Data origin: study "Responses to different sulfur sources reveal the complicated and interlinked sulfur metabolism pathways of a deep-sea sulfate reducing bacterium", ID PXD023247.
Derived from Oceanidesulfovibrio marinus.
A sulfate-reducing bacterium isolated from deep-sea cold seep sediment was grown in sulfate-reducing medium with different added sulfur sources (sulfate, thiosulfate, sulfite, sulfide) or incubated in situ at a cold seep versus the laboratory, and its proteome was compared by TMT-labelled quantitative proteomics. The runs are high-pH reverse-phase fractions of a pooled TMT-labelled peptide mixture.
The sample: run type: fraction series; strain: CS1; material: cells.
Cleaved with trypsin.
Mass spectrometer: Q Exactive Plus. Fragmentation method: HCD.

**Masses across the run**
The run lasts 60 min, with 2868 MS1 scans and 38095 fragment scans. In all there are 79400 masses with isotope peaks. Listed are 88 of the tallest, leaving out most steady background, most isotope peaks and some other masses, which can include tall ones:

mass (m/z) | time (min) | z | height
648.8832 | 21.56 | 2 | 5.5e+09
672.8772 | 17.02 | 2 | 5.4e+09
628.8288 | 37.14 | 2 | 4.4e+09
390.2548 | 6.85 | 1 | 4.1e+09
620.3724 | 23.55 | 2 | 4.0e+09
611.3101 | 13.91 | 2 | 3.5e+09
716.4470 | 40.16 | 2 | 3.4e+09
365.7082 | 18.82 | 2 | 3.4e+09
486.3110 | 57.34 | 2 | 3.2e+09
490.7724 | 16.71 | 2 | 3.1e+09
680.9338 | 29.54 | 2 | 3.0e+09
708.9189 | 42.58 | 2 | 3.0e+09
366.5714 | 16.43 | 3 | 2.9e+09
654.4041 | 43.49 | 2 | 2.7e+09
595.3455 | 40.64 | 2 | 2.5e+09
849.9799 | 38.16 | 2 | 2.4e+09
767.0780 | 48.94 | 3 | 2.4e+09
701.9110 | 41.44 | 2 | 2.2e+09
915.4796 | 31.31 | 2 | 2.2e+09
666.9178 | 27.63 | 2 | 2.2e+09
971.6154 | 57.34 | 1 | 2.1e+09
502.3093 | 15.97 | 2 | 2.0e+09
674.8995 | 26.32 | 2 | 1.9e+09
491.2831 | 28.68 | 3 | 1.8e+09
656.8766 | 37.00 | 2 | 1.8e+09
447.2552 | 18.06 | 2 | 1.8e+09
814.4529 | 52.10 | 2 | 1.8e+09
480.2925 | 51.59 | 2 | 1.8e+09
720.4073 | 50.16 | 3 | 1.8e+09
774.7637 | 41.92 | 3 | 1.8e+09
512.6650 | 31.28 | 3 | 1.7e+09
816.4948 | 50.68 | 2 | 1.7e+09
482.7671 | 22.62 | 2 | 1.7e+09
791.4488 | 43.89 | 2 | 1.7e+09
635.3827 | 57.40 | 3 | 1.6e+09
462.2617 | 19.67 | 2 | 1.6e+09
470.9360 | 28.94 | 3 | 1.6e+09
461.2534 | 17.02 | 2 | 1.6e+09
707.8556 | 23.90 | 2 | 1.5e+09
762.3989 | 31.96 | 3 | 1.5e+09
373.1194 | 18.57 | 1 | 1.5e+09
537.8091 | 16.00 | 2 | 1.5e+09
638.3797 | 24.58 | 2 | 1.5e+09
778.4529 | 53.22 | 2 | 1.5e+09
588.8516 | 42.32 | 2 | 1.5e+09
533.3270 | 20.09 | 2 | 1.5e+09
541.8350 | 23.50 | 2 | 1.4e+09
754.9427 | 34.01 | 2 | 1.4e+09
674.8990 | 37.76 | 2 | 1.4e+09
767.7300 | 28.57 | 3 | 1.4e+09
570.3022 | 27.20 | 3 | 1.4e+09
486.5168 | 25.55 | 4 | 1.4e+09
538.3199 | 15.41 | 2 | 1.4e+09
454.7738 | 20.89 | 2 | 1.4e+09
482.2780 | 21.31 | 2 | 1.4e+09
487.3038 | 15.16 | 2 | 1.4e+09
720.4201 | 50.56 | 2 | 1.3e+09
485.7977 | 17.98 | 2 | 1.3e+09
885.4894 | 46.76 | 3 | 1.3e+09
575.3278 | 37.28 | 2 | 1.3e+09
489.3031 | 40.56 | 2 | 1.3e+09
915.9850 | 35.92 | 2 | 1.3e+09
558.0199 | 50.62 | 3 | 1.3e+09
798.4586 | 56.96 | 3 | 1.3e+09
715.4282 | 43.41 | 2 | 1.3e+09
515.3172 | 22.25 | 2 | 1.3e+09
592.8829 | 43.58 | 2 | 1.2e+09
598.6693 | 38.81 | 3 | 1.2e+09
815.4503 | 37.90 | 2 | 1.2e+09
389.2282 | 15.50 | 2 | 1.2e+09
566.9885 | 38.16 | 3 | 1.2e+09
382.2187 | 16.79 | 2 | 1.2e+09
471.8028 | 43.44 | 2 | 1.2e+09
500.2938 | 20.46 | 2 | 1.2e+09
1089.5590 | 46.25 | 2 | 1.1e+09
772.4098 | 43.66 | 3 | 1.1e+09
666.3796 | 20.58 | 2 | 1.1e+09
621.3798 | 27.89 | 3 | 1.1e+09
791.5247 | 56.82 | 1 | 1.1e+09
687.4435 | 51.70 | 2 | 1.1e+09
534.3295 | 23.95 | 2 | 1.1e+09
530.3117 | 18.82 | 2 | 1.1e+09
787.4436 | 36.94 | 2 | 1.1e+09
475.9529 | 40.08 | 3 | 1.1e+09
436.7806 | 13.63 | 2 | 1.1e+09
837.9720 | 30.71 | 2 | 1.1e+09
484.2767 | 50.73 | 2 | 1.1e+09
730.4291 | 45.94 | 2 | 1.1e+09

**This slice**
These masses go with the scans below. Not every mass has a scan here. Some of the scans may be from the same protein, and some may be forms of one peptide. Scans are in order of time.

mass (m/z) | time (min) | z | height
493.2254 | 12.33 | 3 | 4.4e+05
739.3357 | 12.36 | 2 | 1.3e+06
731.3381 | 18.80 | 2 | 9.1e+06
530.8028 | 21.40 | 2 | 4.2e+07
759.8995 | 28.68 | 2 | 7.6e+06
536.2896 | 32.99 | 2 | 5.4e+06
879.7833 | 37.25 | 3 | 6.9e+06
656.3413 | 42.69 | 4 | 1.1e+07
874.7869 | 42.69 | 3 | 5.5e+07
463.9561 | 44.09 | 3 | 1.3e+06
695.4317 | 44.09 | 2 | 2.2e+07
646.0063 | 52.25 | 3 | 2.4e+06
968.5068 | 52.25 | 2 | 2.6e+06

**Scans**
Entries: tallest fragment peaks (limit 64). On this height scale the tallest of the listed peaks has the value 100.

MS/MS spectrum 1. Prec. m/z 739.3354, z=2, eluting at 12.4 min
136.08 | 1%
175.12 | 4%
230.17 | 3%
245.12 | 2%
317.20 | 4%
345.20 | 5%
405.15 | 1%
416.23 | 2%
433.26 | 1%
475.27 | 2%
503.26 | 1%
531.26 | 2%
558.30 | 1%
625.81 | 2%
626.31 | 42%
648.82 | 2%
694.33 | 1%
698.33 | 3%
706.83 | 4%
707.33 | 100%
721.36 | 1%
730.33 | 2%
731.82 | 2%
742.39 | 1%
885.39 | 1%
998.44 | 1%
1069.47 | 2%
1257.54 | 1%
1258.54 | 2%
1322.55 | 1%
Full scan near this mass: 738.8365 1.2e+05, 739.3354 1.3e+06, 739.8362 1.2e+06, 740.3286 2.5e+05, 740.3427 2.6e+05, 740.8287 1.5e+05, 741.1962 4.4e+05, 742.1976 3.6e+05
Assignment: [TMT6plex]-DASM[Oxidation]GVSYC[Carbamidomethyl]SR, probability 0.99
Peak identities:
* 136.08 = Y immonium
* 175.12 = y1
* 230.17 = cleaved tag
* 245.12 = y2-NH3
* 317.20 = a1
* 345.20 = b1
* 405.15 = y3-NH3
* 416.23 = b2
* 475.27 = a3
* 503.26 = b3
* 707.33 = precursor-CH4SO^2
* 730.33 = precursor-H2O^2
* 742.39 = b6-CH4SO
* 998.44 = y9-CH4SO
* 1069.47 = y10-CH4SO

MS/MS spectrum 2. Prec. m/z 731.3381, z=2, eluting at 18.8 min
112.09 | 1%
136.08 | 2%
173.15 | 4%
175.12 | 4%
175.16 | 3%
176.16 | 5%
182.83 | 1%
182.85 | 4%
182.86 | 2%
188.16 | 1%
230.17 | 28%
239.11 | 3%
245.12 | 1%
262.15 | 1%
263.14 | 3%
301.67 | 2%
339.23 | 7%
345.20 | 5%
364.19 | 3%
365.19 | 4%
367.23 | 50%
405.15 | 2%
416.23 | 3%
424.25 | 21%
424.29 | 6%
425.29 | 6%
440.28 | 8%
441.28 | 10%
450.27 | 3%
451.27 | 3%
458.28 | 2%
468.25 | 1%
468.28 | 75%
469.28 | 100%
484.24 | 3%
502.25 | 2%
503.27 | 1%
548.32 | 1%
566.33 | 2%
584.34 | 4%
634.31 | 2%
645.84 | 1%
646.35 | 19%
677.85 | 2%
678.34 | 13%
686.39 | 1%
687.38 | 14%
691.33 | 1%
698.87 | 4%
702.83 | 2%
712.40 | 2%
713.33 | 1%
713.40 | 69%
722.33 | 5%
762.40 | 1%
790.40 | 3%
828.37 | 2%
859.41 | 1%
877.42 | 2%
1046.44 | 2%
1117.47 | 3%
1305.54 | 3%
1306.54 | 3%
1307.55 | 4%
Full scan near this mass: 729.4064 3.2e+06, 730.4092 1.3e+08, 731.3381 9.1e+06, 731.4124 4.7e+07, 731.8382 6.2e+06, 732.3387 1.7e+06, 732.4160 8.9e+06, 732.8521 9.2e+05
Relative to scan 1, this peptide measures about 15.99 Da lighter. Recurring here: scan 1's b1, b2, b3 and y1.
Assignment: [TMT6plex]-DASMGVSYC[Carbamidomethyl]SR, probability 0.90
Peak identities:
* 112.09 = R-NH3 immonium
* 136.08 = Y immonium
* 175.12 = y1
* 230.17 = cleaved tag
* 245.12 = y2-NH3
* 262.15 = y2
* 345.20 = b1
* 405.15 = y3-NH3
* 416.23 = b2
* 503.27 = b3
* 634.31 = b4
* 691.33 = b5
* 722.33 = precursor-H2O^2
* 762.40 = a6
* 790.40 = b6
* 828.37 = y7
* 859.41 = b7-H2O
* 877.42 = b7
* 1046.44 = y9
* 1117.47 = y10

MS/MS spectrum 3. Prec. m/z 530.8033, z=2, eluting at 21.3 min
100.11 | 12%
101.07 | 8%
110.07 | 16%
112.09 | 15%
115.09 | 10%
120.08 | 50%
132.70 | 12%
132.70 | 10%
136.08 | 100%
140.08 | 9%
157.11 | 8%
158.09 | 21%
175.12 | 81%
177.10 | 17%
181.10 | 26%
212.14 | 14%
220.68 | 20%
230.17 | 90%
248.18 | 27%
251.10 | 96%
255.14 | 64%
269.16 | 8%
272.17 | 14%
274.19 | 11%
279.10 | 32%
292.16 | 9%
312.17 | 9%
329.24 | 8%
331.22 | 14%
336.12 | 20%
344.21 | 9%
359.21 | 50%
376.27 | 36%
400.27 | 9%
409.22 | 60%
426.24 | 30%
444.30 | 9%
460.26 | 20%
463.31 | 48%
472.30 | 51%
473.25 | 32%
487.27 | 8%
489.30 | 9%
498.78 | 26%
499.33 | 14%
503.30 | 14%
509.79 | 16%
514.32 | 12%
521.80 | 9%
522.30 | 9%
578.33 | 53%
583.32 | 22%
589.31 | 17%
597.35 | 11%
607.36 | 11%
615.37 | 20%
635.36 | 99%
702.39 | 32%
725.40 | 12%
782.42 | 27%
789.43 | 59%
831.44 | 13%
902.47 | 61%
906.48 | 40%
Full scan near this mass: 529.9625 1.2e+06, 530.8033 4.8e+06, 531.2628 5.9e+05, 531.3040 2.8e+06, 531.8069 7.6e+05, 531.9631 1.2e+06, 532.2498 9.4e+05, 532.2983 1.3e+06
Assignment: [TMT6plex]-EIYPGPR, probability 0.99
Peak identities:
* 112.09 = R-NH3 immonium
* 136.08 = Y immonium
* 157.11 = y1-H2O
* 158.09 = y1-NH3
* 175.12 = y1
* 230.17 = cleaved tag
* 255.14 = y2-NH3
* 272.17 = y2
* 312.17 = y3-NH3
* 331.22 = a1
* 359.21 = b1
* 409.22 = y4-NH3
* 426.24 = y4
* 444.30 = a2
* 472.30 = b2
* 521.80 = precursor-H2O^2
* 589.31 = y5
* 607.36 = a3
* 635.36 = b3
* 702.39 = y6
* 789.43 = b5

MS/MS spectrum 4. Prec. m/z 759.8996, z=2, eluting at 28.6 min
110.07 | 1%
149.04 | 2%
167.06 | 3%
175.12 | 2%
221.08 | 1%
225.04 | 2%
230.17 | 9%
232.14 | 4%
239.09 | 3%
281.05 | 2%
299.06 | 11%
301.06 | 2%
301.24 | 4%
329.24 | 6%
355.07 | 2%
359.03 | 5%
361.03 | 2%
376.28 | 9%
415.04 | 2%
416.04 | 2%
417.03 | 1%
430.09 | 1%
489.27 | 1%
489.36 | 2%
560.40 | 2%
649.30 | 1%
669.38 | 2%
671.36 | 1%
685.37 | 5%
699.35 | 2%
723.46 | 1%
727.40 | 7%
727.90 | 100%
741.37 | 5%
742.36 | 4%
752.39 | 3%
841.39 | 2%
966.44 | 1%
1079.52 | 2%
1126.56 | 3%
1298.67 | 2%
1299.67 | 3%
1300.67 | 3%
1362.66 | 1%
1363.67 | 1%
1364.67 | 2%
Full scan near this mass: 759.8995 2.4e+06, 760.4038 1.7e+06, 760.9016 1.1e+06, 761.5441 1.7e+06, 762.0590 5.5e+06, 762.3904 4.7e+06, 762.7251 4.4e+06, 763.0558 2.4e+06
Assignment: [TMT6plex]-VC[Carbamidomethyl]C[Carbamidomethyl]M[Oxidation]YAIK[TMT6plex], probability 0.75; [TMT6plex]-VC[Carbamidomethyl]C[Carbamidomethyl]M[Oxidation]YALK[TMT6plex], probability 0.15
I/L variants: identical fragment masses.
Peak identities for the leading candidate:
* 230.17 = cleaved tag
* 301.24 = a1
* 329.24 = b1
* 376.28 = y1
* 489.27 = b2
* 489.36 = y2
* 560.40 = y3
* 649.30 = b3
* 723.46 = y4
* 727.90 = precursor-CH4SO^2
* 966.44 = b6-CH4SO
* 1079.52 = b7-CH4SO
* 1126.56 = y7-CH4SO

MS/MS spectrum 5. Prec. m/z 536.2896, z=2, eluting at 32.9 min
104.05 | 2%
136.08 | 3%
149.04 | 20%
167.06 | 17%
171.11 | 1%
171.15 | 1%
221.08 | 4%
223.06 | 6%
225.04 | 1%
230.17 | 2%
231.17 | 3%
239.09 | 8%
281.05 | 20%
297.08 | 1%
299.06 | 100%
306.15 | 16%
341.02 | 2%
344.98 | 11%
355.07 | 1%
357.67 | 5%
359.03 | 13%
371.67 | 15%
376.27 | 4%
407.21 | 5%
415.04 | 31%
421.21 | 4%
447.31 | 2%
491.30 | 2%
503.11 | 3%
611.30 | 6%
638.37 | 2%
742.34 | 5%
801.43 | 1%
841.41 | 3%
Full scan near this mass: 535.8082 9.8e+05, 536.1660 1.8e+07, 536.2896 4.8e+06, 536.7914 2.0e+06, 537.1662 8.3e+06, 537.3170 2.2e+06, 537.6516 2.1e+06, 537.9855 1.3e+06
Assignment: none found

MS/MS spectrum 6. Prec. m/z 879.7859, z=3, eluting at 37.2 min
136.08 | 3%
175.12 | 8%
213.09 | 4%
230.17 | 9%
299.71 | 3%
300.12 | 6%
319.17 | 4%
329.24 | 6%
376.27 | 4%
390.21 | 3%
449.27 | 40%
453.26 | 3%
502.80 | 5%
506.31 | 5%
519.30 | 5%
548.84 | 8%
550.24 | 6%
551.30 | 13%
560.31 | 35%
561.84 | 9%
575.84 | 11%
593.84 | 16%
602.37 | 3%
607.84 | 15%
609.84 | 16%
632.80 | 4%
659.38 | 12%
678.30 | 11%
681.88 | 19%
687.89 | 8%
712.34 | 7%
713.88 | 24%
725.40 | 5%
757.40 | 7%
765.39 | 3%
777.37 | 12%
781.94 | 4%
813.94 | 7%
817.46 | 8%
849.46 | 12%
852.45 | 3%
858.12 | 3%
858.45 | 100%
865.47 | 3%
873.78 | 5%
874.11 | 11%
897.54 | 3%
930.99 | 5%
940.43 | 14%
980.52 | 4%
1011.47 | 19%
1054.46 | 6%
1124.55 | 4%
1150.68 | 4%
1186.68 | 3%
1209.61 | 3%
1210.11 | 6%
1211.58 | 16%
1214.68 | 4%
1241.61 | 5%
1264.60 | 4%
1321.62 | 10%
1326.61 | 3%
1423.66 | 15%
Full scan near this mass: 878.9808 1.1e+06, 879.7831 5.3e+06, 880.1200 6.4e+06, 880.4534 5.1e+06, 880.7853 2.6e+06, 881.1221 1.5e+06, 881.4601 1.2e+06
Assignment: [TMT6plex]-VLRPSDGM[Oxidation]IPDSIAYVQC[Carbamidomethyl]AGSR, probability 0.99
Peak identities:
* 136.08 = Y immonium
* 175.12 = y1
* 213.09 = PD internal
* 230.17 = cleaved tag
* 299.71 = b3^2
* 300.12 = PSD internal
* 319.17 = y3
* 329.24 = b1
* 390.21 = y4
* 449.27 = b6^2
* 550.24 = y5
* 551.30 = b8^2
* 607.84 = b9^2
* 678.30 = y6
* 712.34 = y13^2
* 713.88 = b11^2
* 757.40 = b12^2
* 777.37 = y7
* 813.94 = b13^2
* 849.46 = b14^2
* 858.45 = precursor-CH4SO^3
* 873.78 = precursor-H2O^3
* 874.11 = precursor-NH3^3
* 897.54 = b6
* 930.99 = b15^2
* 940.43 = y8
* 980.52 = b16^2
* 1011.47 = y9
* 1124.55 = y10
* 1150.68 = b9-CH4SO
* 1186.68 = a9
* 1211.58 = y11
* 1214.68 = b9
* 1326.61 = y12
* 1423.66 = y13

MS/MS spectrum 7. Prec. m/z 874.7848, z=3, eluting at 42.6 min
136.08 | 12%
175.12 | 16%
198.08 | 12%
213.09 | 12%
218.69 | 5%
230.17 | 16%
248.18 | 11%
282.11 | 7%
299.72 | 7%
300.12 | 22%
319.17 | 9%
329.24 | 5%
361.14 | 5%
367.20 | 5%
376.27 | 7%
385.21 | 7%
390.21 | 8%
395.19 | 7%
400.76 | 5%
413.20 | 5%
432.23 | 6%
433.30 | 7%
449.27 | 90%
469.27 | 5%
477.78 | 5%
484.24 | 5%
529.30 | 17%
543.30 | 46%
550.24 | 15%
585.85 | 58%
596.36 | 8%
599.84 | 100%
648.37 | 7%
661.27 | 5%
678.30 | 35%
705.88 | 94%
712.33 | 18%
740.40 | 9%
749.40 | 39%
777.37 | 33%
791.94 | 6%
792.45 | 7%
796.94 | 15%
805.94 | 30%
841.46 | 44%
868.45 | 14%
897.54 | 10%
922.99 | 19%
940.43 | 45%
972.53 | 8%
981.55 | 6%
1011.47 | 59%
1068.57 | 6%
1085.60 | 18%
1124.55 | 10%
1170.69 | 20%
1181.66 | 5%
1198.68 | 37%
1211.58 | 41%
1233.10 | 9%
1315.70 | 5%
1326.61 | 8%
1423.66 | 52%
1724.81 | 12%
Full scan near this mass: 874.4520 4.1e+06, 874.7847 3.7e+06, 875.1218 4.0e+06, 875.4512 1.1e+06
Assignment: [TMT6plex]-VLRPSDGMIPDSIAYVQC[Carbamidomethyl]AGSR isolated at M+1, probability 0.99
Peak identities:
* 136.08 = Y immonium
* 175.12 = y1
* 213.09 = PD internal
* 230.17 = cleaved tag
* 282.11 = PSD-H2O internal
* 299.72 = b3^2
* 300.12 = PSD internal
* 319.17 = y3
* 329.24 = b1
* 390.21 = y4
* 413.20 = IPDS internal
* 449.27 = b6^2
* 469.27 = b7-NH3^2
* 477.78 = b7^2
* 484.24 = PDSIA internal
* 543.30 = b8^2
* 550.24 = y5
* 599.84 = b9^2
* 648.37 = b10^2
* 661.27 = y6-NH3
* 678.30 = y6
* 705.88 = b11^2
* 712.33 = y13^2
* 740.40 = b12-H2O^2
* 749.40 = b12^2
* 777.37 = y7
* 796.94 = b13-H2O^2
* 805.94 = b13^2
* 841.46 = b14^2
* 868.45 = precursor-H2O^3
* 897.54 = b6
* 922.99 = b15^2
* 940.43 = y8
* 972.53 = b16^2
* 1011.47 = y9
* 1068.57 = b8-NH3
* 1085.60 = b8
* 1124.55 = y10
* 1170.69 = a9
* 1181.66 = b9-NH3
* 1198.68 = b9
* 1211.58 = y11
* 1326.61 = y12
* 1423.66 = y13
* 1724.81 = y16

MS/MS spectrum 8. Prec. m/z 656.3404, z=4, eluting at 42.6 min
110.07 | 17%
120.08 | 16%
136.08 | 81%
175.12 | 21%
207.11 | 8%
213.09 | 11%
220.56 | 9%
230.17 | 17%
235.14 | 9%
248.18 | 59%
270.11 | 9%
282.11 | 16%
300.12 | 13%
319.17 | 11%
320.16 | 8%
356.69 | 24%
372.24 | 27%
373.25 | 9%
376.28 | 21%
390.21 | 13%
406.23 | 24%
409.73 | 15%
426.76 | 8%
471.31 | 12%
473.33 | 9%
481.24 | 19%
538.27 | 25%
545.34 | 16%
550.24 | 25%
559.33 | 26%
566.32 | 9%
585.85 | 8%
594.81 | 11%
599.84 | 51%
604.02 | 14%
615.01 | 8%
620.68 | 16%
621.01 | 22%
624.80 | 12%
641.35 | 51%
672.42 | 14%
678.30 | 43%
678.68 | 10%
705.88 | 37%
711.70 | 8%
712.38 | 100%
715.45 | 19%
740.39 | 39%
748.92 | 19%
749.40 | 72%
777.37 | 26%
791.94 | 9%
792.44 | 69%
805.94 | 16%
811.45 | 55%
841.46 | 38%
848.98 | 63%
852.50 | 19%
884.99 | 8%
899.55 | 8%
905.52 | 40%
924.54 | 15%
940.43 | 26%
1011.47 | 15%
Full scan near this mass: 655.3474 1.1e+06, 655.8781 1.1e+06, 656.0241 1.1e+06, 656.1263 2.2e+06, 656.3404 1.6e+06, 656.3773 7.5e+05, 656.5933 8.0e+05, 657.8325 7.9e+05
Assignment: [TMT6plex]-VLRPSDGMIPDSIAYVQC[Carbamidomethyl]AGSR isolated at M+1, probability 0.99
Peak identities:
* 136.08 = Y immonium
* 175.12 = y1
* 230.17 = cleaved tag
* 282.11 = PSD-H2O internal
* 300.12 = PSD internal
* 319.17 = y3
* 390.21 = y4
* 550.24 = y5
* 599.84 = b9^2
* 678.30 = y6
* 705.88 = b11^2
* 740.39 = b12-H2O^2
* 749.40 = b12^2
* 777.37 = y7
* 805.94 = b13^2
* 841.46 = b14^2
* 940.43 = y8
* 1011.47 = y9

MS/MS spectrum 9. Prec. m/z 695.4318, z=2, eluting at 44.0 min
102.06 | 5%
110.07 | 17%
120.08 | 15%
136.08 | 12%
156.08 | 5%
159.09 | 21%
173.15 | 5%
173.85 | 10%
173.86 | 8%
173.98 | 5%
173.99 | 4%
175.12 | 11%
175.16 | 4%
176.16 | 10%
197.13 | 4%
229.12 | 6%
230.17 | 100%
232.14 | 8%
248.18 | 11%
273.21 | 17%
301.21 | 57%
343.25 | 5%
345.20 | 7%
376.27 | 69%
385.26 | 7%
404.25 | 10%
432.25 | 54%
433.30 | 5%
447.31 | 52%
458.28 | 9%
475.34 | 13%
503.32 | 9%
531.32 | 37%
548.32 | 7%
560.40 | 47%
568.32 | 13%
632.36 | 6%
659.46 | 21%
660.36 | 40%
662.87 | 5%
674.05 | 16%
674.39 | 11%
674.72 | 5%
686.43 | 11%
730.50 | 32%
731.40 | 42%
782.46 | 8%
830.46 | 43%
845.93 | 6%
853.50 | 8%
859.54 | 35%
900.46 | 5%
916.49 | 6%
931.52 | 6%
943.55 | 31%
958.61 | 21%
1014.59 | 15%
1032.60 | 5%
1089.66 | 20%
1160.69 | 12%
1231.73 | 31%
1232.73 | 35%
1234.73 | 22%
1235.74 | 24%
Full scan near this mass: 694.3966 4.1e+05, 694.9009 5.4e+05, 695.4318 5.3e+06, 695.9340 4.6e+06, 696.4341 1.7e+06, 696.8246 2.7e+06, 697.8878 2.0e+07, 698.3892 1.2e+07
Assignment: [TMT6plex]-AMVEAVLAK[TMT6plex], probability 0.99
Peak identities:
* 102.06 = E immonium
* 229.12 = VE internal
* 230.17 = cleaved tag
* 273.21 = a1
* 301.21 = b1
* 376.27 = y1
* 404.25 = a2
* 432.25 = b2
* 447.31 = y2
* 503.32 = a3
* 531.32 = b3
* 560.40 = y3
* 632.36 = a4
* 659.46 = y4
* 660.36 = b4
* 686.43 = precursor-H2O^2
* 730.50 = y5
* 731.40 = b5
* 830.46 = b6
* 859.54 = y6
* 943.55 = b7
* 958.61 = y7
* 1014.59 = b8
* 1089.66 = y8

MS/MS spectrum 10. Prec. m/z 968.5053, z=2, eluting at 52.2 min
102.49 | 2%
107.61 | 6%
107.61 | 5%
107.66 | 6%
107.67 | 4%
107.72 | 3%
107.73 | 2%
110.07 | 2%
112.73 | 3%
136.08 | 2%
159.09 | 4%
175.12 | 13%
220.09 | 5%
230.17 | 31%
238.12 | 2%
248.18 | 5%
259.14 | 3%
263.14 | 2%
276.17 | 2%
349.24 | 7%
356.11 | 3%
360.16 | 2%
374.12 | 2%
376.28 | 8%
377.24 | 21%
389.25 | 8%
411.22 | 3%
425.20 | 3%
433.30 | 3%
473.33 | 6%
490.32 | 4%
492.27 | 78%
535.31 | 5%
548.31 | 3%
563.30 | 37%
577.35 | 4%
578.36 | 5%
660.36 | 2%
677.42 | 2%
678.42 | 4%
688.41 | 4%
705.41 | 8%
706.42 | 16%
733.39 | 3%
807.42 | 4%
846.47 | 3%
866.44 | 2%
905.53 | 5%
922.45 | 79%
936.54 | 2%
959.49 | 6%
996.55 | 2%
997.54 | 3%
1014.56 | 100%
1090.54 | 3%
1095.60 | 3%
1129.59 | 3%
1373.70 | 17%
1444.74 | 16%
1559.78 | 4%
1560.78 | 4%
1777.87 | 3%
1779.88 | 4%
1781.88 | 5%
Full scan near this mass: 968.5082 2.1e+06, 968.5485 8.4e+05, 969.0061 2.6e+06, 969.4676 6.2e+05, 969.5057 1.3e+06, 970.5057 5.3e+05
Assignment: [TMT6plex]-FDAPFDPASLQEITR, probability 0.99
Peak identities:
* 175.12 = y1
* 230.17 = cleaved tag
* 259.14 = y2-NH3
* 276.17 = y2
* 349.24 = a1
* 360.16 = PFD internal
* 377.24 = b1
* 389.25 = y3
* 492.27 = b2
* 535.31 = a3
* 563.30 = b3
* 660.36 = b4
* 807.42 = b5
* 846.47 = y7
* 922.45 = b6
* 959.49 = precursor-H2O^2
* 996.55 = y9-H2O
* 1014.56 = y9
* 1090.54 = b8
* 1129.59 = y10
* 1373.70 = y12
* 1444.74 = y13
* 1559.78 = y14
* 1560.78 = y14 M+1

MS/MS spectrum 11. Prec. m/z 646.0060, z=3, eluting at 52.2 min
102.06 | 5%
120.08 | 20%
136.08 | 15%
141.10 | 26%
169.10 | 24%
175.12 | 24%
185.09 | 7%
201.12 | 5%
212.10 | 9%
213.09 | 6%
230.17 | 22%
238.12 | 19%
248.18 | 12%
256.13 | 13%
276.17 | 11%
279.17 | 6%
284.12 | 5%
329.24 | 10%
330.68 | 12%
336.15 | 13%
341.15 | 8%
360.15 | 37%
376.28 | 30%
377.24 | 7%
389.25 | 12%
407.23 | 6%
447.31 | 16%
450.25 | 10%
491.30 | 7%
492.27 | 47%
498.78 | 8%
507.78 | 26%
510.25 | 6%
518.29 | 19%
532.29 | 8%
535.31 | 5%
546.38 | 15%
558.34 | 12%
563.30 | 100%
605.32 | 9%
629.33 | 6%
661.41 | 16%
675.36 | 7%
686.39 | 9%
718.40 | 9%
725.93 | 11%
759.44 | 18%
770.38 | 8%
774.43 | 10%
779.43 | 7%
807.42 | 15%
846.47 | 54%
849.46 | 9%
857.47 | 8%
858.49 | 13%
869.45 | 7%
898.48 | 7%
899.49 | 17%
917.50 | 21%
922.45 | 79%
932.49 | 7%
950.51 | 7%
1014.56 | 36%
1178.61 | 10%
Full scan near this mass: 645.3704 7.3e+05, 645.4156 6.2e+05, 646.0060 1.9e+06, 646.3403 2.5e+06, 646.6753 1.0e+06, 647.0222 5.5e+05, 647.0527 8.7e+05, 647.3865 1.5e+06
The same neutral mass as scan 10, in a different charge state and at about the same time. The peaks in common include that scan's b3, b5, b6, y1, y2, y3, y7 and y9.
Assignment: [TMT6plex]-FDAPFDPASLQEITR, probability 0.99
Peak identities:
* 102.06 = E immonium
* 120.08 = F immonium
* 141.10 = AP-CO internal
* 169.10 = AP internal
* 175.12 = y1
* 185.09 = DP-CO internal
* 201.12 = SL internal
* 213.09 = DP internal
* 230.17 = cleaved tag
* 238.12 = PAS-H2O internal
* 256.13 = PAS internal
* 276.17 = y2
* 284.12 = DAP internal
* 360.15 = PFD internal
* 377.24 = b1
* 389.25 = y3
* 450.25 = y8-H2O^2
* 492.27 = b2
* 498.78 = y9-H2O^2
* 507.78 = y9^2
* 518.29 = y4
* 535.31 = a3
* 563.30 = b3
* 629.33 = y5-NH3
* 759.44 = y6
* 779.43 = a5
* 807.42 = b5
* 846.47 = y7
* 899.49 = y8-H2O
* 917.50 = y8
* 922.45 = b6
* 1014.56 = y9

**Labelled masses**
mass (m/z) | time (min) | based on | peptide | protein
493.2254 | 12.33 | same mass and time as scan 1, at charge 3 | [TMT6plex]-DASM[Oxidation]GVSYC[Carbamidomethyl]SR | CoB--CoM heterodisulfide reductase iron-sulfur subunit A family protein (A0A6P1ZHA7)
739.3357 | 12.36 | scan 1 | [TMT6plex]-DASM[Oxidation]GVSYC[Carbamidomethyl]SR | CoB--CoM heterodisulfide reductase iron-sulfur subunit A family protein (A0A6P1ZHA7)
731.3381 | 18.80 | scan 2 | [TMT6plex]-DASMGVSYC[Carbamidomethyl]SR | CoB--CoM heterodisulfide reductase iron-sulfur subunit A family protein (A0A6P1ZHA7)
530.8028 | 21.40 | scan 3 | [TMT6plex]-EIYPGPR | Histidinol-phosphatase (A0A6P1ZL30)
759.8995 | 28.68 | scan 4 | [TMT6plex]-VC[Carbamidomethyl]C[Carbamidomethyl]M[Oxidation]YAIK[TMT6plex] (I or L uncertain) | CoB--CoM heterodisulfide reductase iron-sulfur subunit A family protein (A0A6P1ZHA7)
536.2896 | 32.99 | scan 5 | not assigned | -
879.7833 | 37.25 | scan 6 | [TMT6plex]-VLRPSDGM[Oxidation]IPDSIAYVQC[Carbamidomethyl]AGSR | CoB--CoM heterodisulfide reductase iron-sulfur subunit A family protein (A0A6P1ZHA7)
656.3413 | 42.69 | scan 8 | [TMT6plex]-VLRPSDGMIPDSIAYVQC[Carbamidomethyl]AGSR isolated at M+1 | CoB--CoM heterodisulfide reductase iron-sulfur subunit A family protein (A0A6P1ZHA7)
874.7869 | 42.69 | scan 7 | [TMT6plex]-VLRPSDGMIPDSIAYVQC[Carbamidomethyl]AGSR isolated at M+1 | CoB--CoM heterodisulfide reductase iron-sulfur subunit A family protein (A0A6P1ZHA7)
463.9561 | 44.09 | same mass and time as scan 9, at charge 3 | [TMT6plex]-AMVEAVLAK[TMT6plex] | Histidinol-phosphatase (A0A6P1ZL30)
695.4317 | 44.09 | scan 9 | [TMT6plex]-AMVEAVLAK[TMT6plex] | Histidinol-phosphatase (A0A6P1ZL30)
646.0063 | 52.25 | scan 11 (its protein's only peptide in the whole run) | [TMT6plex]-FDAPFDPASLQEITR | bioA (rests on one peptide)
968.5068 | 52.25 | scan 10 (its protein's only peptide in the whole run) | [TMT6plex]-FDAPFDPASLQEITR | bioA (rests on one peptide)

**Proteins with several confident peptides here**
- Scans 1, 2, 4, 6, 7 and 8: 3 peptides of CoB--CoM heterodisulfide reductase iron-sulfur subunit A family protein (DQK91_16370, A0A6P1ZHA7). These scans cover residues 233-273 of its 454 residues.
- Scans 3 and 9: 2 peptides of Histidinol-phosphatase (DQK91_00845, A0A6P1ZL30). These scans cover residues 42-50 and 233-239 of its 295 residues.